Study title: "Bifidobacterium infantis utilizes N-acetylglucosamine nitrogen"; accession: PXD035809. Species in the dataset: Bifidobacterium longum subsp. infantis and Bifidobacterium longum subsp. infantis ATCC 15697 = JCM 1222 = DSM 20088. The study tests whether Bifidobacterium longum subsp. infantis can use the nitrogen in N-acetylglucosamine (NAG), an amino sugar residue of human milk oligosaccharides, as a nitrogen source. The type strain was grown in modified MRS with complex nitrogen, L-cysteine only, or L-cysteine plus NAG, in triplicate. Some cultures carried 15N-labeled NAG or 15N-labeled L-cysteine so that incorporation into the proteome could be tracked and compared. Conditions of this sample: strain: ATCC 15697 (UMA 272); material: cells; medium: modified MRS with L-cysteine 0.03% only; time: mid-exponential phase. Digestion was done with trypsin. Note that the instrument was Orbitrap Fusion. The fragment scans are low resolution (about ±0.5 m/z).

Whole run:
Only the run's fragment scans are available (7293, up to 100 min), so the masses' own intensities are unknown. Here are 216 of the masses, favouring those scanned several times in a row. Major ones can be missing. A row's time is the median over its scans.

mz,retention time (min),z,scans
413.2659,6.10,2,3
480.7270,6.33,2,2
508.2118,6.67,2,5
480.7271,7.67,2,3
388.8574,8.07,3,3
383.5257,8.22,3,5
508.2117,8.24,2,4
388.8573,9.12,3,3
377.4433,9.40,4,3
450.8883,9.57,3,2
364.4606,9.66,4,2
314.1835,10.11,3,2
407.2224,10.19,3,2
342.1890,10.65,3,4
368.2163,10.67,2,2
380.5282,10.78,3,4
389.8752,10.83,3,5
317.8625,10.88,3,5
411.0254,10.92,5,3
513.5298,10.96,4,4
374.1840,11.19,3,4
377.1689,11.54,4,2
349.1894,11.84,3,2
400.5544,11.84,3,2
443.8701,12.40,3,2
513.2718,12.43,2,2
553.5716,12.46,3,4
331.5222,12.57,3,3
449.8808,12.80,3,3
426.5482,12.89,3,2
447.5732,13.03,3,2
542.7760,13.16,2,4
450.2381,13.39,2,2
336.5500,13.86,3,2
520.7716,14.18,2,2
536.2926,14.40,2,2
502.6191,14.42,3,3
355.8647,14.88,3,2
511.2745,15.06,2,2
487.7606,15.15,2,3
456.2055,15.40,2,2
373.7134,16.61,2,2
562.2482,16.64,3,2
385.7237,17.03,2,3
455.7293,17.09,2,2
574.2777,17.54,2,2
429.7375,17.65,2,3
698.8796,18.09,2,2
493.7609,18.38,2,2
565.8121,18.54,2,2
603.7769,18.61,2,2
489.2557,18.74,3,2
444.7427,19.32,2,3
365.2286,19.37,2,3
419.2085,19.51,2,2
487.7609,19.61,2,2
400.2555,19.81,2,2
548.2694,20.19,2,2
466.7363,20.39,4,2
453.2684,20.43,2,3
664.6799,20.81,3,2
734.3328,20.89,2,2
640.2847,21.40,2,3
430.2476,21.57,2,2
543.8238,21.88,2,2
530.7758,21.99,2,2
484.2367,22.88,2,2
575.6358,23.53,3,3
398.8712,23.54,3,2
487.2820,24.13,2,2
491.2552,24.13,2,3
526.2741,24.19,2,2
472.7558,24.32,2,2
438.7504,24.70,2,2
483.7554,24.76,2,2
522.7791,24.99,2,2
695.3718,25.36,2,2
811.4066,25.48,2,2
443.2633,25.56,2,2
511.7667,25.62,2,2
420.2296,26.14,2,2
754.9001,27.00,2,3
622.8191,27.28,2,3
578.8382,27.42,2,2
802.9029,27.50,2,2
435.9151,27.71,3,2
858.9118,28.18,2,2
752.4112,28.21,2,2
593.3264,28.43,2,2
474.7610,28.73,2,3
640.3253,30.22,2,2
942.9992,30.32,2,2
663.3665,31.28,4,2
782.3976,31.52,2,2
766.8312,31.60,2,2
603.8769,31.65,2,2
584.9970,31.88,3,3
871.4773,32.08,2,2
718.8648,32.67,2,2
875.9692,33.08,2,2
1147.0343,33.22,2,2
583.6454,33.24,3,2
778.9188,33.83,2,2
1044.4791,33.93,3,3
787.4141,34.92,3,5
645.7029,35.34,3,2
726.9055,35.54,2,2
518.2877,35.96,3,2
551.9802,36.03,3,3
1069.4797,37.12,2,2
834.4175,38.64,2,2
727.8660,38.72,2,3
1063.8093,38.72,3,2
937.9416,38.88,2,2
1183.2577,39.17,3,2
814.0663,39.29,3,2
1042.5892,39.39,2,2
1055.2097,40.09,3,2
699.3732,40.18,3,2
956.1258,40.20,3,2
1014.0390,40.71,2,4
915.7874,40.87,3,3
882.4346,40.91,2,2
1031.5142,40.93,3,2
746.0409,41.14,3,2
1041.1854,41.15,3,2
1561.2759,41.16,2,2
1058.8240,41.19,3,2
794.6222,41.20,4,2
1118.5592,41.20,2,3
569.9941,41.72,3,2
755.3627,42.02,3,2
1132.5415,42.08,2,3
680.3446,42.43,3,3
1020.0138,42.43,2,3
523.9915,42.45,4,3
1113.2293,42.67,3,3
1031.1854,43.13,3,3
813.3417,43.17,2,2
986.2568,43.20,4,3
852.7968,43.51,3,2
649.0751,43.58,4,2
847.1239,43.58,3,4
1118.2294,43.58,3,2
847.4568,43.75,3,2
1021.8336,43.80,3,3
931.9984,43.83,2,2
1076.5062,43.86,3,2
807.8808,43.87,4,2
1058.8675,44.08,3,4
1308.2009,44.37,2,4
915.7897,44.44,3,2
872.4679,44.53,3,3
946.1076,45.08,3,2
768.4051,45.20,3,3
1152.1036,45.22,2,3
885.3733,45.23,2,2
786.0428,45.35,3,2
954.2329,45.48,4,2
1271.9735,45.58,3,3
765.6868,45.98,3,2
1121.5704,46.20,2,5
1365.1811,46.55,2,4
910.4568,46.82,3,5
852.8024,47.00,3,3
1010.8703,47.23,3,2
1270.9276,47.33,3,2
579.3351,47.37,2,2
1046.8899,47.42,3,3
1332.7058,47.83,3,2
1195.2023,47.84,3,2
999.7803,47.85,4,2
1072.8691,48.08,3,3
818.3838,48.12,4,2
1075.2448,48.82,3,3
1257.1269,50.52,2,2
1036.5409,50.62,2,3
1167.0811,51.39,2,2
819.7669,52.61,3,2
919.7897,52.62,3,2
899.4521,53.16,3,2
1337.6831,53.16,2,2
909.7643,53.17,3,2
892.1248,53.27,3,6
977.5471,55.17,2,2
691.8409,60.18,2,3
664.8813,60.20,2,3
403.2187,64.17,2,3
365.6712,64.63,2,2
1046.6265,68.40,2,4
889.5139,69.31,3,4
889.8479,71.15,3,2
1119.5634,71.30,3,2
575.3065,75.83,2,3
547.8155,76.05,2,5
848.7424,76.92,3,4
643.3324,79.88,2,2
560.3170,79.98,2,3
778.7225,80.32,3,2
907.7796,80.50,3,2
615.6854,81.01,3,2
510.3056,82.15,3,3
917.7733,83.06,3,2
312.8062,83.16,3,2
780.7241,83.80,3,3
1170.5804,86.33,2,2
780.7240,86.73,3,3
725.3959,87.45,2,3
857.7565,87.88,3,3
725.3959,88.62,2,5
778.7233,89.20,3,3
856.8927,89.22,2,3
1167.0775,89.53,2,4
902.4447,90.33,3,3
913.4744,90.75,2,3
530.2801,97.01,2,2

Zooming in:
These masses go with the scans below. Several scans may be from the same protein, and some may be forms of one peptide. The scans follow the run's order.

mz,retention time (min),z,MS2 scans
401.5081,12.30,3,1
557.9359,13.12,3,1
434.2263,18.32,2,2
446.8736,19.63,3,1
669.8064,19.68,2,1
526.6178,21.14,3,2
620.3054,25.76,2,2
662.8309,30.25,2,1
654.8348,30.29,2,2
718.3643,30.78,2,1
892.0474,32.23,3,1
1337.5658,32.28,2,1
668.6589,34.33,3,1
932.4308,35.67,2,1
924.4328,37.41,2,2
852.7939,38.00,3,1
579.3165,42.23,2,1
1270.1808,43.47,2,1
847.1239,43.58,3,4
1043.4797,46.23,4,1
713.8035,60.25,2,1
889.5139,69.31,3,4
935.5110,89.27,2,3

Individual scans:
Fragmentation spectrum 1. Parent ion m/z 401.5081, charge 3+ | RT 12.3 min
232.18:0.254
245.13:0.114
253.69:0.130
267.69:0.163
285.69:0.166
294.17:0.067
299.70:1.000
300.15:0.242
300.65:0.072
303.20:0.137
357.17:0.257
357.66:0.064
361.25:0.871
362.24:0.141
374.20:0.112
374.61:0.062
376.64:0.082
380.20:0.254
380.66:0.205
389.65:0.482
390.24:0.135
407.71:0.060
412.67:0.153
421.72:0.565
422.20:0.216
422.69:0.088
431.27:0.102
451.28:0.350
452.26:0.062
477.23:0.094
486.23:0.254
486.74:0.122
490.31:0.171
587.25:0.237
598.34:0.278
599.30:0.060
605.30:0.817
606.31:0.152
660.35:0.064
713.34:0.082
Explained peaks: 232.18 (y2) | 361.25 (y3) | 490.31 (y4) | 605.30 (y5) | 303.20 (y5 2+) | 376.64 (y6 2+) | 451.28 (b4) | 598.34 (b5) | 299.70 (b5 2+) | 713.34 (b6) | 357.17 (b6 2+) | 421.72 (b7 2+) | 486.23 (b8 2+) | 294.17 (y5-H2O 2+) | 412.67 (b7-H2O 2+) | 477.23 (b8-H2O 2+) | 362.24 (y3 M+1) | 452.26 (b4 M+1) | 599.30 (b5 M+1) | 606.31 (y5 M+1)
Best candidate: AHEIM(ox)DEEGR
Match confidence: 0.99

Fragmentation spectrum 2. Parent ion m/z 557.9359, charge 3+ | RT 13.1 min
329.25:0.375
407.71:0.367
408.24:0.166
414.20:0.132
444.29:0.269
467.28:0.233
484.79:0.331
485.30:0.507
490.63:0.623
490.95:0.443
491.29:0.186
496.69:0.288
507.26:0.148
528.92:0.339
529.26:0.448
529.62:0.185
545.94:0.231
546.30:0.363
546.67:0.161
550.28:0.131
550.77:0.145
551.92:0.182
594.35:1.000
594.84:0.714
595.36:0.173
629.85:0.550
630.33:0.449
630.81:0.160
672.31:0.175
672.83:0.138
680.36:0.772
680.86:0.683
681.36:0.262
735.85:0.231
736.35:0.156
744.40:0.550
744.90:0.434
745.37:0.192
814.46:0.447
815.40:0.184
Explained peaks: 329.25 (y3) | 444.29 (y4) | 814.46 (y8) | 407.71 (y8 2+) | 550.77 (y11 2+) | 594.35 (y12 2+) | 629.85 (y13 2+) | 680.36 (y14 2+) | 744.40 (y15 2+) | 529.26 (y16 3+) | 414.20 (b4) | 485.30 (b5) | 672.31 (b14 2+) | 467.28 (b5-H2O) | 815.40 (y8 M+1)
Best candidate: SPQTASSAKPGESDGPR
Match confidence: 0.99

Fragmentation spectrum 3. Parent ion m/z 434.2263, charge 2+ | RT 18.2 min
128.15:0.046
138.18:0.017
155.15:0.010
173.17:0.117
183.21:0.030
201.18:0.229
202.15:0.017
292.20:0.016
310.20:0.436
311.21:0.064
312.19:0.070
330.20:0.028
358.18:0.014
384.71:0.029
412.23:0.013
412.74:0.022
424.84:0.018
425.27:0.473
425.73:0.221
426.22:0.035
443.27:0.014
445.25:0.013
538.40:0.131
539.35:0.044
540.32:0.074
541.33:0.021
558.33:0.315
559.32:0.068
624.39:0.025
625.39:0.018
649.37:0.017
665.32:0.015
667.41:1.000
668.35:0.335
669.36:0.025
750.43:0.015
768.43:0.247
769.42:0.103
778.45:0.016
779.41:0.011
Explained peaks: 310.20 (y2) | 538.40 (y4) | 667.41 (y5) | 768.43 (y6) | 384.71 (y6 2+) | 201.18 (b2) | 330.20 (b3) | 443.27 (b4) | 558.33 (b5) | 183.21 (b2-H2O) | 312.19 (b3-H2O) | 540.32 (b5-H2O) | 173.17 (a2) | 539.35 (y4 M+1) | 559.32 (b5 M+1) | 668.35 (y5 M+1) | 769.42 (y6 M+1)
Best candidate: VTEIDYK
Match confidence: 0.99

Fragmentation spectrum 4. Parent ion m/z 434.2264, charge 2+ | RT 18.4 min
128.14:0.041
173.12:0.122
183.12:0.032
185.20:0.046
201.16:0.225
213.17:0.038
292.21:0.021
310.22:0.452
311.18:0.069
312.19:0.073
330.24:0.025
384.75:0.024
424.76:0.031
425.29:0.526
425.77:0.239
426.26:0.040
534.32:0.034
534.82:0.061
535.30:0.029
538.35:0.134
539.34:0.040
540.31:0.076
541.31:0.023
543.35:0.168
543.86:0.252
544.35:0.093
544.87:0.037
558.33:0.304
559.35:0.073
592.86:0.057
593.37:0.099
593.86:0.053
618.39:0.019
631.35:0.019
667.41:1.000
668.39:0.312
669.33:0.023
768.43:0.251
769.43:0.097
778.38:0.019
Same precursor as scan 3 and at about the same time. Shared peaks include scan 3's b2, b3, b5, y2, y4, y5, y6 and y6 2+.
Explained peaks: 310.22 (y2) | 538.35 (y4) | 667.41 (y5) | 768.43 (y6) | 384.75 (y6 2+) | 201.16 (b2) | 330.24 (b3) | 558.33 (b5) | 292.21 (y2-H2O) | 183.12 (b2-H2O) | 312.19 (b3-H2O) | 540.31 (b5-H2O) | 173.12 (a2) | 539.34 (y4 M+1) | 559.35 (b5 M+1) | 668.39 (y5 M+1) | 769.43 (y6 M+1)
Best candidate: VTEIDYK
Match confidence: 0.99

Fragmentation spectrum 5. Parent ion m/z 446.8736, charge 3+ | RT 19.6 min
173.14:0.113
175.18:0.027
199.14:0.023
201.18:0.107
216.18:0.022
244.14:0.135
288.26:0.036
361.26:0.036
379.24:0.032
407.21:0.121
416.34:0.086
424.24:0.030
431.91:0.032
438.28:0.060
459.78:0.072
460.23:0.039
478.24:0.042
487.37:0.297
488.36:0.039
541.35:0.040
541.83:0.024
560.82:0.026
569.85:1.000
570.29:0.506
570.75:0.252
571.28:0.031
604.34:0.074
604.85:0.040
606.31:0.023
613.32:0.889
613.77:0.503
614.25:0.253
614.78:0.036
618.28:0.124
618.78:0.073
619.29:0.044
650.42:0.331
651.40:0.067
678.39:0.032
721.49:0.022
Explained peaks: 175.18 (y1) | 424.24 (y7 2+) | 459.78 (y8 2+) | 541.35 (y9 2+) | 569.85 (y10 2+) | 613.32 (y11 2+) | 201.18 (b2) | 173.14 (a2)
Best candidate: ISGYATDHGFDR
Match confidence: 0.99

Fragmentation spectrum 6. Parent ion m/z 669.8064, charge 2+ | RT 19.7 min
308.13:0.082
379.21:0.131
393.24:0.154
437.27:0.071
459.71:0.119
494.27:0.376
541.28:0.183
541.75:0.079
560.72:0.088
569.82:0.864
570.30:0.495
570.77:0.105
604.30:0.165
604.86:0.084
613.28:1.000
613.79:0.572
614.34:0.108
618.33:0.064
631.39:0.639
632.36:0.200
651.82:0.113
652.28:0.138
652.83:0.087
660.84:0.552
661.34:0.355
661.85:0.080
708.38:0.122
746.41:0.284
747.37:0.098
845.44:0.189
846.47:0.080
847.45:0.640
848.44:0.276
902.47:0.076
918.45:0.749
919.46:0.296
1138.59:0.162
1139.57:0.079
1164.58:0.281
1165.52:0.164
Same neutral mass as scan 5, in a different charge state and at about the same time. The peaks in common include scan 5's y8 2+, y9 2+, y10 2+ and y11 2+.
Explained peaks: 437.27 (y3) | 494.27 (y4) | 631.39 (y5) | 746.41 (y6) | 847.45 (y7) | 918.45 (y8) | 459.71 (y8 2+) | 541.28 (y9 2+) | 1138.59 (y10) | 569.82 (y10 2+) | 613.28 (y11 2+) | 708.38 (b7) | 845.44 (b8) | 902.47 (b9) | 1164.58 (b11) | 604.30 (y11-H2O 2+) | 393.24 (a4) | 660.84 (parent-H2O 2+) | 632.36 (y5 M+1) | 747.37 (y6 M+1) | 846.47 (b8 M+1) | 848.44 (y7 M+1) | 919.46 (y8 M+1) | 1139.57 (y10 M+1) | 1165.52 (b11 M+1)
Best candidate: ISGYATDHGFDR
Match confidence: 0.99

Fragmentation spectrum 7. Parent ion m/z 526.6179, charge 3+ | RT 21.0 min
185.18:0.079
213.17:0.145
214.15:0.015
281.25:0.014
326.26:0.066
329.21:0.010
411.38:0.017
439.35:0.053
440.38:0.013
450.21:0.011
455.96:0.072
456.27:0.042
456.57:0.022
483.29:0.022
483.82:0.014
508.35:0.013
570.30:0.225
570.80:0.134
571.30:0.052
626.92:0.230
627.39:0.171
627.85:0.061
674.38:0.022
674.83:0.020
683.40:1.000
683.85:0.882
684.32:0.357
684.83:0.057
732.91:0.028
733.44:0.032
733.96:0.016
Explained peaks: 329.21 (y3) | 483.29 (y9 2+) | 570.30 (y11 2+) | 626.92 (y12 2+) | 683.40 (y13 2+) | 455.96 (y13 3+) | 732.91 (y14 2+) | 213.17 (b2) | 326.26 (b3) | 439.35 (b4) | 185.18 (a2) | 440.38 (b4 M+1)
Best candidate: IVILSSAQGDHQPGR
Match confidence: 0.99

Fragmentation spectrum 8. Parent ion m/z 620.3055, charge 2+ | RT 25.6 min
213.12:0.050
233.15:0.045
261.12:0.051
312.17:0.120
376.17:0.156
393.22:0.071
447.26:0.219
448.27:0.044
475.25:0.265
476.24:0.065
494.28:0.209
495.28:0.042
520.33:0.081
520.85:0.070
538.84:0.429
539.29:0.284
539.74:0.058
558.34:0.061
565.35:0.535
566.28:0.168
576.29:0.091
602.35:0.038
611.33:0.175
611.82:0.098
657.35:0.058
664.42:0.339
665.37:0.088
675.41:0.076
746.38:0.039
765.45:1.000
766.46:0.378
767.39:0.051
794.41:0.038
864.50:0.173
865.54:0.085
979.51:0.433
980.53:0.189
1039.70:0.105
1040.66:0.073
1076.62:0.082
Explained peaks: 393.22 (y3) | 494.28 (y4) | 565.35 (y5) | 664.42 (y6) | 765.45 (y7) | 864.50 (y8) | 979.51 (y9) | 1076.62 (y10) | 538.84 (y10 2+) | 261.12 (b2) | 376.17 (b3) | 475.25 (b4) | 576.29 (b5) | 675.41 (b6) | 746.38 (b7) | 558.34 (b5-H2O) | 657.35 (b6-H2O) | 233.15 (a2) | 447.26 (a4) | 611.33 (parent-H2O 2+) | 495.28 (y4 M+1) | 566.28 (y5 M+1) | 665.37 (y6 M+1) | 766.46 (y7 M+1) | 865.54 (y8 M+1) | 980.53 (y9 M+1)
Best candidate: YPDVTVATMSR
Match confidence: 0.70
Next best: YPDVTVATM(ox)AR, probability 0.30
More than one sequence is compatible with the scan.

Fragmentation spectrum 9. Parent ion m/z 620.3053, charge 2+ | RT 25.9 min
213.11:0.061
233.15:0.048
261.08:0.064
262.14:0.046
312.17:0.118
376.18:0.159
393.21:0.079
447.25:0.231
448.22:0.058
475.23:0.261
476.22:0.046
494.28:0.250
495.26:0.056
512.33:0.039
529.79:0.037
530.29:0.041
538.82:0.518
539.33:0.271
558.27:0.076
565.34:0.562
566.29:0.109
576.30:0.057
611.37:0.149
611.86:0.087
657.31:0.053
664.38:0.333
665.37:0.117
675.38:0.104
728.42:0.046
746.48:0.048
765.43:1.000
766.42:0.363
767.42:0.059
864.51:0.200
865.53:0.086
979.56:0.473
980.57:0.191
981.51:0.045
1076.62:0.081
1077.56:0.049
Explained peaks: 262.14 (y2) | 393.21 (y3) | 494.28 (y4) | 565.34 (y5) | 664.38 (y6) | 765.43 (y7) | 864.51 (y8) | 979.56 (y9) | 1076.62 (y10) | 538.82 (y10 2+) | 261.08 (b2) | 376.18 (b3) | 475.23 (b4) | 576.30 (b5) | 675.38 (b6) | 746.48 (b7) | 529.79 (y10-H2O 2+) | 558.27 (b5-H2O) | 657.31 (b6-H2O) | 728.42 (b7-H2O) | 233.15 (a2) | 447.25 (a4) | 611.37 (parent-H2O 2+) | 495.26 (y4 M+1) | 566.29 (y5 M+1) | 665.37 (y6 M+1) | 766.42 (y7 M+1) | 865.53 (y8 M+1) | 980.57 (y9 M+1) | 1077.56 (y10 M+1)
Best candidate: YPDVTVATMSR
Match confidence: 0.90
Next best: YPDVTVATM(ox)AR, probability 0.10
More than one sequence is compatible with the scan.

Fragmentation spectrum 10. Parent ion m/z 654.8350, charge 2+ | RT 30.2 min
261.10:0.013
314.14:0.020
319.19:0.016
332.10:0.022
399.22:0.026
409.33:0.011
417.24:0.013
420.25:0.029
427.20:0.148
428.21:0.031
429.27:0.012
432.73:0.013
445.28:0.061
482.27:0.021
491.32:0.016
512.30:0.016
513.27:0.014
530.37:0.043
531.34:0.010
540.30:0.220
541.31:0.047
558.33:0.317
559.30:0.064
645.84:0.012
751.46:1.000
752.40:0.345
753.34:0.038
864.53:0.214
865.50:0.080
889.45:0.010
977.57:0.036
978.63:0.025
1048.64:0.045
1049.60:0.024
Explained peaks: 319.19 (y3) | 420.25 (y4) | 491.32 (y5) | 751.46 (y7) | 864.53 (y8) | 977.57 (y9) | 1048.64 (y10) | 261.10 (b2) | 332.10 (b3) | 445.28 (b4) | 558.33 (b5) | 889.45 (b8) | 314.14 (b3-H2O) | 427.20 (b4-H2O) | 540.30 (b5-H2O) | 530.37 (a5) | 559.30 (b5 M+1) | 752.40 (y7 M+1) | 865.50 (y8 M+1) | 978.63 (y9 M+1)
Best candidate: EMALLPYATSGR
Match confidence: 0.99

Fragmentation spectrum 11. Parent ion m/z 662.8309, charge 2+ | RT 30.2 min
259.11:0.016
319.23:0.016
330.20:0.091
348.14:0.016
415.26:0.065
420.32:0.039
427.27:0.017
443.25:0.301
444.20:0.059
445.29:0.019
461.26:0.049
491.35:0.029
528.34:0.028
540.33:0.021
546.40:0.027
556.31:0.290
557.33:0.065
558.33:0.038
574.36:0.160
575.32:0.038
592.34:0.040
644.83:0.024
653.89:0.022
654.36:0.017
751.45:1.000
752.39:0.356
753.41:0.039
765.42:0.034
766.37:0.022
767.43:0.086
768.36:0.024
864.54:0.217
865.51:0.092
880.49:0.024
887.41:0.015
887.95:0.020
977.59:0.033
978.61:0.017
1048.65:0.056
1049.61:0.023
Against scan 10, the neutral mass is about 15.99 Da heavier. Shared peaks include that scan's y3, y4, y5, y7, y8, y9 and y10. Moved by the same mass: that scan's b4 to 461.26, b5 to 574.36.
Explained peaks: 319.23 (y3) | 420.32 (y4) | 491.35 (y5) | 751.45 (y7) | 864.54 (y8) | 977.59 (y9) | 1048.65 (y10) | 461.26 (b4) | 574.36 (b5) | 259.11 (b2-H2O) | 330.20 (b3-H2O) | 443.25 (b4-H2O) | 556.31 (b5-H2O) | 546.40 (a5) | 653.89 (parent-H2O 2+) | 575.32 (b5 M+1) | 752.39 (y7 M+1) | 865.51 (y8 M+1) | 1049.61 (y10 M+1)
Best candidate: EM(ox)ALLPYATSGR
Match confidence: 0.99

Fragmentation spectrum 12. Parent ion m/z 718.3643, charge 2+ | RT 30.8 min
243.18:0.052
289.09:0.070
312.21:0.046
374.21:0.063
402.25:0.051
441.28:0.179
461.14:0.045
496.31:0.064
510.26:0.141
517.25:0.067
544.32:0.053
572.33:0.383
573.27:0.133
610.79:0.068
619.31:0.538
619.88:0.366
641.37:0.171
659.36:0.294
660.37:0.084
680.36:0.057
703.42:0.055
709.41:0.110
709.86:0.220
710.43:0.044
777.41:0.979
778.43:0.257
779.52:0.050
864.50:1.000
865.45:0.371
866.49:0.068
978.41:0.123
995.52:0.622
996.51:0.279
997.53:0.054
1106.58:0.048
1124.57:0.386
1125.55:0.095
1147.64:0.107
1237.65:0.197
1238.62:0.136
Explained peaks: 289.09 (y2) | 402.25 (y3) | 517.25 (y4) | 680.36 (y5) | 777.41 (y6) | 864.50 (y7) | 995.52 (y8) | 1124.57 (y9) | 1237.65 (y10) | 619.31 (y10 2+) | 312.21 (b3) | 441.28 (b4) | 572.33 (b5) | 659.36 (b6) | 1147.64 (b10) | 978.41 (y8-NH3) | 1106.58 (y9-H2O) | 641.37 (b6-H2O) | 544.32 (a5) | 709.41 (parent-H2O 2+) | 573.27 (b5 M+1) | 660.37 (b6 M+1) | 778.43 (y6 M+1) | 865.45 (y7 M+1) | 996.51 (y8 M+1) | 1125.55 (y9 M+1) | 1238.62 (y10 M+1)
Best candidate: VVLEMSPYDLNR
Match confidence: 0.99

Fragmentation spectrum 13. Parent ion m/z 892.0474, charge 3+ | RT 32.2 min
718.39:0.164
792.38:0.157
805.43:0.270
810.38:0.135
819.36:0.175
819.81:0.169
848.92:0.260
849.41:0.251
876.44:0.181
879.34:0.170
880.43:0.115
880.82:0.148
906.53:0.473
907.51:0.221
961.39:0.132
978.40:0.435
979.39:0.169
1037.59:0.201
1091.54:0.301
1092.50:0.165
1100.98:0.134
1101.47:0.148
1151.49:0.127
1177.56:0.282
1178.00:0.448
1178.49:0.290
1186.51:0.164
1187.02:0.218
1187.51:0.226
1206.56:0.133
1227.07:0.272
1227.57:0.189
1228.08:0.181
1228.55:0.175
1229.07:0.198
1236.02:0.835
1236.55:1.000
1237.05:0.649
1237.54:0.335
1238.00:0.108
Explained peaks: 718.39 (y7) | 805.43 (y8) | 906.53 (y9) | 1037.59 (y10) | 792.38 (y16 2+) | 848.92 (y17 2+) | 879.34 (b9) | 978.40 (b10) | 1091.54 (b11) | 1206.56 (b12) | 819.36 (b17 2+) | 1186.51 (b24 2+) | 1236.02 (b25 2+) | 961.39 (b10-NH3) | 810.38 (b17-H2O 2+) | 1177.56 (b24-H2O 2+) | 1227.07 (b25-H2O 2+) | 1178.49 (a12) | 880.43 (b9 M+1) | 907.51 (y9 M+1) | 979.39 (b10 M+1) | 1092.50 (b11 M+1)
Best candidate: AEASDC[+45.9877]ANAVLDGSDATMTSNETAVGK
Match confidence: 0.90

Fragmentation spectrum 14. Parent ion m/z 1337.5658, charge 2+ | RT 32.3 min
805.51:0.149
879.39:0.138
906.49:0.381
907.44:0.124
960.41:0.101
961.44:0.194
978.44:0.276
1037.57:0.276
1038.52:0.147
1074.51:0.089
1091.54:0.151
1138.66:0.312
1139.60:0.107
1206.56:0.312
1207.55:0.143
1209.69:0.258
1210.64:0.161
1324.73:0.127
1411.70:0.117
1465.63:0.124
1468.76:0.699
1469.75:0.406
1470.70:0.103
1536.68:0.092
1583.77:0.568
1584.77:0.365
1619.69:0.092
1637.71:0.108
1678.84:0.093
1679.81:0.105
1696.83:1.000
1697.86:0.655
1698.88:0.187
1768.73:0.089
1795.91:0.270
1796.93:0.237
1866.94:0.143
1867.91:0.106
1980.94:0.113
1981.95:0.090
Same neutral mass as scan 13, at another charge and at about the same time. Recurring here: that scan's b9, b10, b11, b12, y8, y9 and y10.
Explained peaks: 805.51 (y8) | 906.49 (y9) | 1037.57 (y10) | 1138.66 (y11) | 1209.69 (y12) | 1324.73 (y13) | 1411.70 (y14) | 1468.76 (y15) | 1583.77 (y16) | 1696.83 (y17) | 1795.91 (y18) | 1866.94 (y19) | 1980.94 (y20) | 879.39 (b9) | 978.44 (b10) | 1091.54 (b11) | 1206.56 (b12) | 1465.63 (b15) | 1536.68 (b16) | 1637.71 (b17) | 1768.73 (b18) | 1678.84 (y17-H2O) | 1679.81 (y17-NH3) | 960.41 (b10-H2O) | 961.44 (b10-NH3) | 1074.51 (b11-NH3) | 1619.69 (b17-H2O) | 907.44 (y9 M+1) | 1038.52 (y10 M+1) | 1139.60 (y11 M+1) | 1207.55 (b12 M+1) | 1210.64 (y12 M+1) | 1469.75 (y15 M+1) | 1584.77 (y16 M+1) | 1697.86 (y17 M+1) | 1796.93 (y18 M+1) | 1867.91 (y19 M+1) | 1981.95 (y20 M+1)
Best candidate: AEASDC[+45.9877]ANAVLDGSDATMTSNETAVGK
Match confidence: 0.90

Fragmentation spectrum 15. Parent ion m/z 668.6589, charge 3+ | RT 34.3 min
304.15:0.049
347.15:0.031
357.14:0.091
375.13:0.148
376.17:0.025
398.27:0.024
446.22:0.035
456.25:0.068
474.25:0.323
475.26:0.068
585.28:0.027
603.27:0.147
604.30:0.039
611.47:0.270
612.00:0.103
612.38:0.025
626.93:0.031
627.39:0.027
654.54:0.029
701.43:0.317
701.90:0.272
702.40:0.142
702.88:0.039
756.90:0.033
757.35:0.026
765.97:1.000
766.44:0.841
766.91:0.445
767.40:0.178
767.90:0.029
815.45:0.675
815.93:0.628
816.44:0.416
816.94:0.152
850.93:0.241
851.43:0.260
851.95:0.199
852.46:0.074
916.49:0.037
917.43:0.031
Explained peaks: 626.93 (y11 2+) | 701.43 (y12 2+) | 765.97 (y13 2+) | 815.45 (y14 2+) | 850.93 (y15 2+) | 916.49 (y16 2+) | 304.15 (b3) | 375.13 (b4) | 474.25 (b5) | 603.27 (b6) | 357.14 (b4-H2O) | 456.25 (b5-H2O) | 585.28 (b6-H2O) | 347.15 (a4) | 446.22 (a5) | 376.17 (b4 M+1) | 604.30 (b6 M+1)
Best candidate: GDMAVEC[+45.9877]PLEEVPLATKR
Match confidence: 0.90

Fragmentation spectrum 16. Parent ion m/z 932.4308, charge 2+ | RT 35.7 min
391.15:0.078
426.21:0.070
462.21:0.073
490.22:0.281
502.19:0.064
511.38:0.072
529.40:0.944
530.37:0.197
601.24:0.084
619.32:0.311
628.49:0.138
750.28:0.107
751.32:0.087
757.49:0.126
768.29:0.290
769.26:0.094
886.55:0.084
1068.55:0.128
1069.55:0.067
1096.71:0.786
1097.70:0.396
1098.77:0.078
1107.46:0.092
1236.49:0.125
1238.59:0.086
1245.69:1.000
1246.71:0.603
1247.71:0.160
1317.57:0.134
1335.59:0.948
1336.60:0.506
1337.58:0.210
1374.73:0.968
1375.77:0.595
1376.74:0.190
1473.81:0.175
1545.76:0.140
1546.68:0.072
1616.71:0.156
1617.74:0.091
Explained peaks: 529.40 (y5) | 628.49 (y6) | 757.49 (y7) | 886.55 (y8) | 1096.71 (y10) | 1245.69 (y11) | 1374.73 (y12) | 1473.81 (y13) | 391.15 (b4) | 490.22 (b5) | 619.32 (b6) | 768.29 (b7) | 1107.46 (b10) | 1236.49 (b11) | 1335.59 (b12) | 1545.76 (b14) | 1616.71 (b15) | 511.38 (y5-H2O) | 601.24 (b6-H2O) | 750.28 (b7-H2O) | 1317.57 (b12-H2O) | 462.21 (a5) | 530.37 (y5 M+1) | 769.26 (b7 M+1) | 1097.70 (y10 M+1) | 1246.71 (y11 M+1) | 1336.60 (b12 M+1) | 1375.77 (y12 M+1) | 1546.68 (b14 M+1) | 1617.74 (b15 M+1)
Best candidate: GDM[+15.9949]AVEC[+45.9877]PLEEVPLATK
Match confidence: 0.90

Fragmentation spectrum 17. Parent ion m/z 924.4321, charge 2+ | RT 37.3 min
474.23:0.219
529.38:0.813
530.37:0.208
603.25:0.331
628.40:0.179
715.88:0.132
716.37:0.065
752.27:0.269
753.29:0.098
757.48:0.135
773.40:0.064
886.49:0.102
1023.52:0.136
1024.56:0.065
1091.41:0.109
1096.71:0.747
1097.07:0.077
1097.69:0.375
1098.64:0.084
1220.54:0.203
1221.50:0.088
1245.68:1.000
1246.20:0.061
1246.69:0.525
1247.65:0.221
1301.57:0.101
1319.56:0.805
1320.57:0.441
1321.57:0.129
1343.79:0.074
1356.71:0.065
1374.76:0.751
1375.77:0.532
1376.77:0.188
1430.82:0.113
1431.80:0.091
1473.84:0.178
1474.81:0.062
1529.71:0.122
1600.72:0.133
Relative to scan 16, this peptide measures about 16.00 Da lighter. The peaks in common include that scan's y5, y6, y7, y8, y10, y11, y12 and y13. Moved by the same mass: scan 16's b5 to 474.23, b6 to 603.25, b7 to 752.27, b10 to 1091.41, b11 to 1220.54.
Explained peaks: 529.38 (y5) | 628.40 (y6) | 757.48 (y7) | 886.49 (y8) | 1096.71 (y10) | 1245.68 (y11) | 1374.76 (y12) | 1473.84 (y13) | 474.23 (b5) | 603.25 (b6) | 752.27 (b7) | 1091.41 (b10) | 1220.54 (b11) | 1319.56 (b12) | 1529.71 (b14) | 1600.72 (b15) | 1356.71 (y12-H2O) | 1301.57 (b12-H2O) | 530.37 (y5 M+1) | 753.29 (b7 M+1) | 1221.50 (b11 M+1) | 1320.57 (b12 M+1) | 1375.77 (y12 M+1) | 1474.81 (y13 M+1)
Best candidate: GDMAVEC[+45.9877]PLEEVPLATK
Match confidence: 0.90

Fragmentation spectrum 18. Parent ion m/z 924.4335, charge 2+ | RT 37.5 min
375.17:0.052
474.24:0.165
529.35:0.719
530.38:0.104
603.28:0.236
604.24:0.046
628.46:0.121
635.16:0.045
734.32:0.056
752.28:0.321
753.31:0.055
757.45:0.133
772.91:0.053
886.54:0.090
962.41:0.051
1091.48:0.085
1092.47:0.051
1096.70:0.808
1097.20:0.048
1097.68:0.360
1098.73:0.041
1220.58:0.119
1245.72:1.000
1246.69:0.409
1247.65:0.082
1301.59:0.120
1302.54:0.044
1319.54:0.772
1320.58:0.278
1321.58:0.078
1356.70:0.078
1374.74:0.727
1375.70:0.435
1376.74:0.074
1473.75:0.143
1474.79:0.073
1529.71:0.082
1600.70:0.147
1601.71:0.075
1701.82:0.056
The same precursor as scan 17 and at about the same time. The peaks in common include that scan's y5, y6, y7, y8, y10, y11, y12 and y13.
Explained peaks: 529.35 (y5) | 628.46 (y6) | 757.45 (y7) | 886.54 (y8) | 1096.70 (y10) | 1245.72 (y11) | 1374.74 (y12) | 1473.75 (y13) | 772.91 (y14 2+) | 375.17 (b4) | 474.24 (b5) | 603.28 (b6) | 752.28 (b7) | 962.41 (b9) | 1091.48 (b10) | 1220.58 (b11) | 1319.54 (b12) | 1529.71 (b14) | 1600.70 (b15) | 1701.82 (b16) | 1356.70 (y12-H2O) | 734.32 (b7-H2O) | 1301.59 (b12-H2O) | 530.38 (y5 M+1) | 604.24 (b6 M+1) | 753.31 (b7 M+1) | 1092.47 (b10 M+1) | 1246.69 (y11 M+1) | 1302.54 (b12-H2O M+1) | 1320.58 (b12 M+1) | 1375.70 (y12 M+1) | 1474.79 (y13 M+1) | 1601.71 (b15 M+1)
Best candidate: GDMAVEC[+45.9877]PLEEVPLATK
Match confidence: 0.90

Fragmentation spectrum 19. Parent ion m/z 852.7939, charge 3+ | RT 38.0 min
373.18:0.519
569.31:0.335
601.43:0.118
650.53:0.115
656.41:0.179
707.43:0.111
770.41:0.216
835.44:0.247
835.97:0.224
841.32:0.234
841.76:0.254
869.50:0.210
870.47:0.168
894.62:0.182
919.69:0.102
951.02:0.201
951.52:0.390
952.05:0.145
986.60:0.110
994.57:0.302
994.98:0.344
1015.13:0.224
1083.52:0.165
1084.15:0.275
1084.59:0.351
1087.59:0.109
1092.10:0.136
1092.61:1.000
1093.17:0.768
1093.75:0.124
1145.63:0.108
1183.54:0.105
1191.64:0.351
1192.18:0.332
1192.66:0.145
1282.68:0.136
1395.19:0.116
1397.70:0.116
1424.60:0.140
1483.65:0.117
Explained peaks: 373.18 (y3) | 569.31 (y5) | 656.41 (y6) | 770.41 (y7) | 869.50 (y8) | 1087.59 (y10) | 650.53 (b12 2+) | 951.02 (b18 2+) | 994.98 (b19 2+) | 1092.61 (b21 2+) | 1191.64 (b23 2+) | 1282.68 (b12-NH3) | 835.44 (b16-H2O 2+) | 1083.52 (b21-H2O 2+)
Best candidate: QYAKPVIVATEVLGSMVNSPVPTR
Match confidence: 0.90

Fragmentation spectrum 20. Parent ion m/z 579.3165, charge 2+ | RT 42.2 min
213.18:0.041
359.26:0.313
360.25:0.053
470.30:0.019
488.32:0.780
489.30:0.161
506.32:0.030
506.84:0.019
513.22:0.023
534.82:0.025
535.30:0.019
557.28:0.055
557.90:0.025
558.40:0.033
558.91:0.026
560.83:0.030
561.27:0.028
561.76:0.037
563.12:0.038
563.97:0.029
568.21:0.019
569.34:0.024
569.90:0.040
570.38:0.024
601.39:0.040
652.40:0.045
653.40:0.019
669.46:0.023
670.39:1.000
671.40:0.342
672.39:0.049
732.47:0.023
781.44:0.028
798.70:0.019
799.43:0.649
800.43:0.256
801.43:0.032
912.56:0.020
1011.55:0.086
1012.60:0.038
Explained peaks: 359.26 (y4) | 488.32 (y5) | 601.39 (y6) | 732.47 (y7) | 557.28 (b5) | 670.39 (b6) | 799.43 (b7) | 912.56 (b8) | 1011.55 (b9) | 470.30 (y5-H2O) | 652.40 (b6-H2O) | 781.44 (b7-H2O) | 360.25 (y4 M+1) | 489.30 (y5 M+1) | 671.40 (b6 M+1) | 800.43 (b7 M+1) | 1012.60 (b9 M+1)
Best candidate: SIPQMLELVGA
Match confidence: 0.99

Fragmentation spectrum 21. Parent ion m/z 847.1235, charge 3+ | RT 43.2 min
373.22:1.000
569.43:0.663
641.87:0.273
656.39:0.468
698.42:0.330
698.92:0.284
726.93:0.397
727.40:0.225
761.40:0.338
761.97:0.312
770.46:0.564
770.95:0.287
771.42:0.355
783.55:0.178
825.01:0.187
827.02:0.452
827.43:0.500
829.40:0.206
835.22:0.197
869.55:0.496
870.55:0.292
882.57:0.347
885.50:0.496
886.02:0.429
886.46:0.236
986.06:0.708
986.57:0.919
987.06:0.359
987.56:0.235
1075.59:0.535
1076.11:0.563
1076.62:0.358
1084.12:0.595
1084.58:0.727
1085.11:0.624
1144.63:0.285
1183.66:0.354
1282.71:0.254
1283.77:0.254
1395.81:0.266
Against scan 19, the neutral mass is about 17.01 Da lighter. Shared peaks include that scan's y3, y5, y6, y7 and y8. Shifted by that mass, divided by the ion's charge: that scan's b12 2+ to 641.87, b19 2+ to 986.06, b21 2+ to 1084.12.
Explained peaks: 373.22 (y3) | 569.43 (y5) | 656.39 (y6) | 770.46 (y7) | 869.55 (y8) | 1144.63 (y11) | 829.40 (y16 2+) | 783.55 (b7) | 882.57 (b8) | 1183.66 (b11) | 1282.71 (b12) | 641.87 (b12 2+) | 1395.81 (b13) | 698.42 (b13 2+) | 726.93 (b14 2+) | 885.50 (b17 2+) | 986.06 (b19 2+) | 1084.12 (b21 2+) | 827.02 (b16-H2O 2+) | 870.55 (y8 M+1) | 1283.77 (b12 M+1)
Best candidate: (pyro)-QYAKPVIVATEVLGSMVNSPVPTR
Match confidence: 0.90

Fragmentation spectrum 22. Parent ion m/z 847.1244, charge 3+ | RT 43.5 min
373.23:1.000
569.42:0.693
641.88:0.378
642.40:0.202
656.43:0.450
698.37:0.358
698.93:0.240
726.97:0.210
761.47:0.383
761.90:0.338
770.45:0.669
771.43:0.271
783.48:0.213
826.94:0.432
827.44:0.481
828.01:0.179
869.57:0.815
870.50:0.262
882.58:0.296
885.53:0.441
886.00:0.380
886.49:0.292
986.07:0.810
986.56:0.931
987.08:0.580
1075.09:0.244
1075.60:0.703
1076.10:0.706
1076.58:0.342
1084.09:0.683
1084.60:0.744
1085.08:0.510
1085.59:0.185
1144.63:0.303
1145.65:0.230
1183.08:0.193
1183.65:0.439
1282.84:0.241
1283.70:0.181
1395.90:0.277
The same precursor as scan 21 and at about the same time. The peaks in common include scan 21's b19 2+, b21 2+, y3, y5, y6, y7, y8 and y11.
Explained peaks: 373.23 (y3) | 569.42 (y5) | 656.43 (y6) | 770.45 (y7) | 869.57 (y8) | 1144.63 (y11) | 783.48 (b7) | 882.58 (b8) | 1183.65 (b11) | 1282.84 (b12) | 641.88 (b12 2+) | 1395.90 (b13) | 698.37 (b13 2+) | 726.97 (b14 2+) | 885.53 (b17 2+) | 986.07 (b19 2+) | 1084.09 (b21 2+) | 1183.08 (b23 2+) | 761.47 (b15-H2O 2+) | 826.94 (b16-H2O 2+) | 1075.09 (b21-H2O 2+) | 771.43 (y7 M+1) | 870.50 (y8 M+1) | 1145.65 (y11 M+1) | 1283.70 (b12 M+1)
Best candidate: (pyro)-QYAKPVIVATEVLGSMVNSPVPTR
Match confidence: 0.99

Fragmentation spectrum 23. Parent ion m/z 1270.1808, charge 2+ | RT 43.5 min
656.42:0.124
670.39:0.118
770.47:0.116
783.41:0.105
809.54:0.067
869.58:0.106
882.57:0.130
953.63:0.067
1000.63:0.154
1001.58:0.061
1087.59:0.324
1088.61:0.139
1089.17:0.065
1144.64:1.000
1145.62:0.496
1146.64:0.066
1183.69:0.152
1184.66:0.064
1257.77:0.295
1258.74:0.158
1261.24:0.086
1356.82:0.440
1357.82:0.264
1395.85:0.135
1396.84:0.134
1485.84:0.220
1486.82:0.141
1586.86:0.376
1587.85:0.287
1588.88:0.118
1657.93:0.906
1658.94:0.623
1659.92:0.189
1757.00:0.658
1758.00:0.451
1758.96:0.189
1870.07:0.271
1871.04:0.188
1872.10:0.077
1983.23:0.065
The same neutral mass as scan 21, in a different charge state and at about the same time. Recurring here: that scan's b7, b8, b11, b13, y6, y7, y8 and y11.
Explained peaks: 656.42 (y6) | 770.47 (y7) | 869.58 (y8) | 1000.63 (y9) | 1087.59 (y10) | 1144.64 (y11) | 1257.77 (y12) | 1356.82 (y13) | 1485.84 (y14) | 1586.86 (y15) | 1657.93 (y16) | 1757.00 (y17) | 1870.07 (y18) | 670.39 (b6) | 783.41 (b7) | 882.57 (b8) | 953.63 (b9) | 1183.69 (b11) | 1395.85 (b13) | 1261.24 (parent-H2O 2+) | 1001.58 (y9 M+1) | 1088.61 (y10 M+1) | 1145.62 (y11 M+1) | 1184.66 (b11 M+1) | 1258.74 (y12 M+1) | 1357.82 (y13 M+1) | 1396.84 (b13 M+1) | 1486.82 (y14 M+1) | 1587.85 (y15 M+1) | 1658.94 (y16 M+1) | 1758.00 (y17 M+1) | 1871.04 (y18 M+1)
Best candidate: (pyro)-QYAKPVIVATEVLGSMVNSPVPTR
Match confidence: 0.99

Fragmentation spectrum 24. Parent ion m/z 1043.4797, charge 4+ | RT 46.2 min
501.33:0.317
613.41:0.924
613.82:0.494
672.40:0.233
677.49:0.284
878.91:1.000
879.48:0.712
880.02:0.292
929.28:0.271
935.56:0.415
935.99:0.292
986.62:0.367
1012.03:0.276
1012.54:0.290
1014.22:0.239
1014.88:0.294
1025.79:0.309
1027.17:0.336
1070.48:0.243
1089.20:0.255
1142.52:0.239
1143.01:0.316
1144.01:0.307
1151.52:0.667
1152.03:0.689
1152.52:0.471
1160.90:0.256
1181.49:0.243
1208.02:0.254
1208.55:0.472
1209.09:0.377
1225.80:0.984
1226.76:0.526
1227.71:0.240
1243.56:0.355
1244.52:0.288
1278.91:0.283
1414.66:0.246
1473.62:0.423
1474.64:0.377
Explained peaks: 501.33 (y5) | 1014.88 (y11) | 1225.80 (y13) | 613.41 (y13 2+) | 677.49 (y14 2+) | 1012.54 (y19 2+) | 1151.52 (y21 2+) | 1208.02 (y22 2+) | 1243.56 (y23 2+) | 986.62 (b10) | 1473.62 (b27 2+) | 1142.52 (y21-H2O 2+) | 1226.76 (y13 M+1)
Best candidate: LVMLDSANAAAEQAATQALYDC[+45.9877]C[+45.9877]NEEQPNGTGQAVLAGLK
Match confidence: 0.60

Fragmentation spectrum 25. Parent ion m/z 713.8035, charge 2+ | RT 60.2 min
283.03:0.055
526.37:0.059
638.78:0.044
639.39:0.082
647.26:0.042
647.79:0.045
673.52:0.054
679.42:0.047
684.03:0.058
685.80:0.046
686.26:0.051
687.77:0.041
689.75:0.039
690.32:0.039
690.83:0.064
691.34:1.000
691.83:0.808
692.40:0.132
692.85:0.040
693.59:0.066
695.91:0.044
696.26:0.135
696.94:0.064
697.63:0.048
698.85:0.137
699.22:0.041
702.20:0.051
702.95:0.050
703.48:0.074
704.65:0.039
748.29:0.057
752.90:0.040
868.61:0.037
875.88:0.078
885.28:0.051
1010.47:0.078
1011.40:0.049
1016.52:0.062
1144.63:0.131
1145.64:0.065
Explained peaks: 283.03 (y2) | 748.29 (y7) | 1010.47 (y9) | 679.42 (b6) | 1016.52 (b9) | 1144.63 (b11) | 1011.40 (y9 M+1) | 1145.64 (b11 M+1)
Best candidate: TDSIYVHTVGAC[+45.9877]D
Match confidence: 0.90

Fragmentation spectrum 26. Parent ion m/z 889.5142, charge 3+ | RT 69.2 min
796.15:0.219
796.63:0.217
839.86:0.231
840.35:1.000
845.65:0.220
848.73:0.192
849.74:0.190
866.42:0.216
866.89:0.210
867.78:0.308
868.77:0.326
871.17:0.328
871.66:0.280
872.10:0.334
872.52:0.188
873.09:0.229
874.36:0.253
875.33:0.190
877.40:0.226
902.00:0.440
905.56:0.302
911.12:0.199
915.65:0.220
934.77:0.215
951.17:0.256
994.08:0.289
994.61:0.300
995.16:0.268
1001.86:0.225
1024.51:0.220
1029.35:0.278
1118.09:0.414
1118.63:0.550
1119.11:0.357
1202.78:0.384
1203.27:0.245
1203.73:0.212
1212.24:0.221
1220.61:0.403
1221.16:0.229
Explained peaks: no assignments
Best candidate: no peptide assigned

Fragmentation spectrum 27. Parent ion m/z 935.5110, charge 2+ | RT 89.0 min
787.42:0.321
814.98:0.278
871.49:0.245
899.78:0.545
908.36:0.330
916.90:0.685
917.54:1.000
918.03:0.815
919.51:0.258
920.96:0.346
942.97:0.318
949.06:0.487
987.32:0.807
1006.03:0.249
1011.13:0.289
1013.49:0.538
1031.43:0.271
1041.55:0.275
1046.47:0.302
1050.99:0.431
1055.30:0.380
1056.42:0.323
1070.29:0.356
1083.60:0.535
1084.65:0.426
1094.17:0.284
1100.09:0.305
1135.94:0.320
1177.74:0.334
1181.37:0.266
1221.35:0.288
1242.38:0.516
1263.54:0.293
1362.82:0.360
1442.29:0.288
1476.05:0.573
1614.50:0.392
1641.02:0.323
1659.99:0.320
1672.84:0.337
Explained peaks: no assignments
Best candidate: no confident match

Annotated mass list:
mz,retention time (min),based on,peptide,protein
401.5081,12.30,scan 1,AHEIM(ox)DEEGR,Pyruvate kinase (B7GSZ0)
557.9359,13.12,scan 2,SPQTASSAKPGESDGPR,"ATPase, P-type (Transporting), HAD superfamily, subfamily IC (B7GQF1)"
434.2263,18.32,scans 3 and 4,VTEIDYK,rpsR
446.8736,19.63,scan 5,ISGYATDHGFDR,Pyruvate kinase (B7GSZ0)
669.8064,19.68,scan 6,ISGYATDHGFDR,Pyruvate kinase (B7GSZ0)
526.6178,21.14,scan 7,IVILSSAQGDHQPGR,Pyruvate kinase (B7GSZ0)
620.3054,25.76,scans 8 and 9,YPDVTVATMSR,Pyruvate kinase (B7GSZ0)
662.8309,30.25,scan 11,EM(ox)ALLPYATSGR,rpsR
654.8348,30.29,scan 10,EMALLPYATSGR,rpsR
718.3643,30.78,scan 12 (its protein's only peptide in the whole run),VVLEMSPYDLNR,infA (rests on one peptide)
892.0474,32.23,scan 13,AEASDC[+45.9877]ANAVLDGSDATMTSNETAVGK,Pyruvate kinase (B7GSZ0)
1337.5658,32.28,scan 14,AEASDC[+45.9877]ANAVLDGSDATMTSNETAVGK,Pyruvate kinase (B7GSZ0)
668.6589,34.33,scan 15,GDMAVEC[+45.9877]PLEEVPLATKR,Pyruvate kinase (B7GSZ0)
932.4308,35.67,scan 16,GDM[+15.9949]AVEC[+45.9877]PLEEVPLATK,Pyruvate kinase (B7GSZ0)
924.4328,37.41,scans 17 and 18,GDMAVEC[+45.9877]PLEEVPLATK,Pyruvate kinase (B7GSZ0)
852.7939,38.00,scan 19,QYAKPVIVATEVLGSMVNSPVPTR,Pyruvate kinase (B7GSZ0)
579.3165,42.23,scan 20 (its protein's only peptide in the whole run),SIPQMLELVGA,FAD-dependent pyridine nucleotide-disulphide oxidoreductase (B7GSJ0) (rests on one peptide)
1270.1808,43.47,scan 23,(pyro)-QYAKPVIVATEVLGSMVNSPVPTR,Pyruvate kinase (B7GSZ0)
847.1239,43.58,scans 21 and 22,(pyro)-QYAKPVIVATEVLGSMVNSPVPTR,Pyruvate kinase (B7GSZ0)
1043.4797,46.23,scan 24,LVMLDSANAAAEQAATQALYDC[+45.9877]C[+45.9877]NEEQPNGTGQAVLAGLK (uncertain),"ATPase, P-type (Transporting), HAD superfamily, subfamily IC (B7GQF1), if the peptide is right"
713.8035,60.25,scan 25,TDSIYVHTVGAC[+45.9877]D,Pyruvate kinase (B7GSZ0)
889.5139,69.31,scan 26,unknown,-
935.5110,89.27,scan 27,unknown,-

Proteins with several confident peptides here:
- Scans 1, 5, 6, 7, 9, 13, 14, 15, 16, 17, 18, 19, 21, 22, 23 and 25: 9 peptides of Pyruvate kinase (Blon_1745, B7GSZ0). These scans cover residues 206-215, 247-264, 271-344 and 453-480 of its 480 residues. Scan 8 may belong here too.
- Scans 3, 4, 10 and 11: 2 peptides of Small ribosomal subunit protein bS18 (rpsR, Q8G758). These scans cover residues 25-31 and 71-82 of its 82 residues.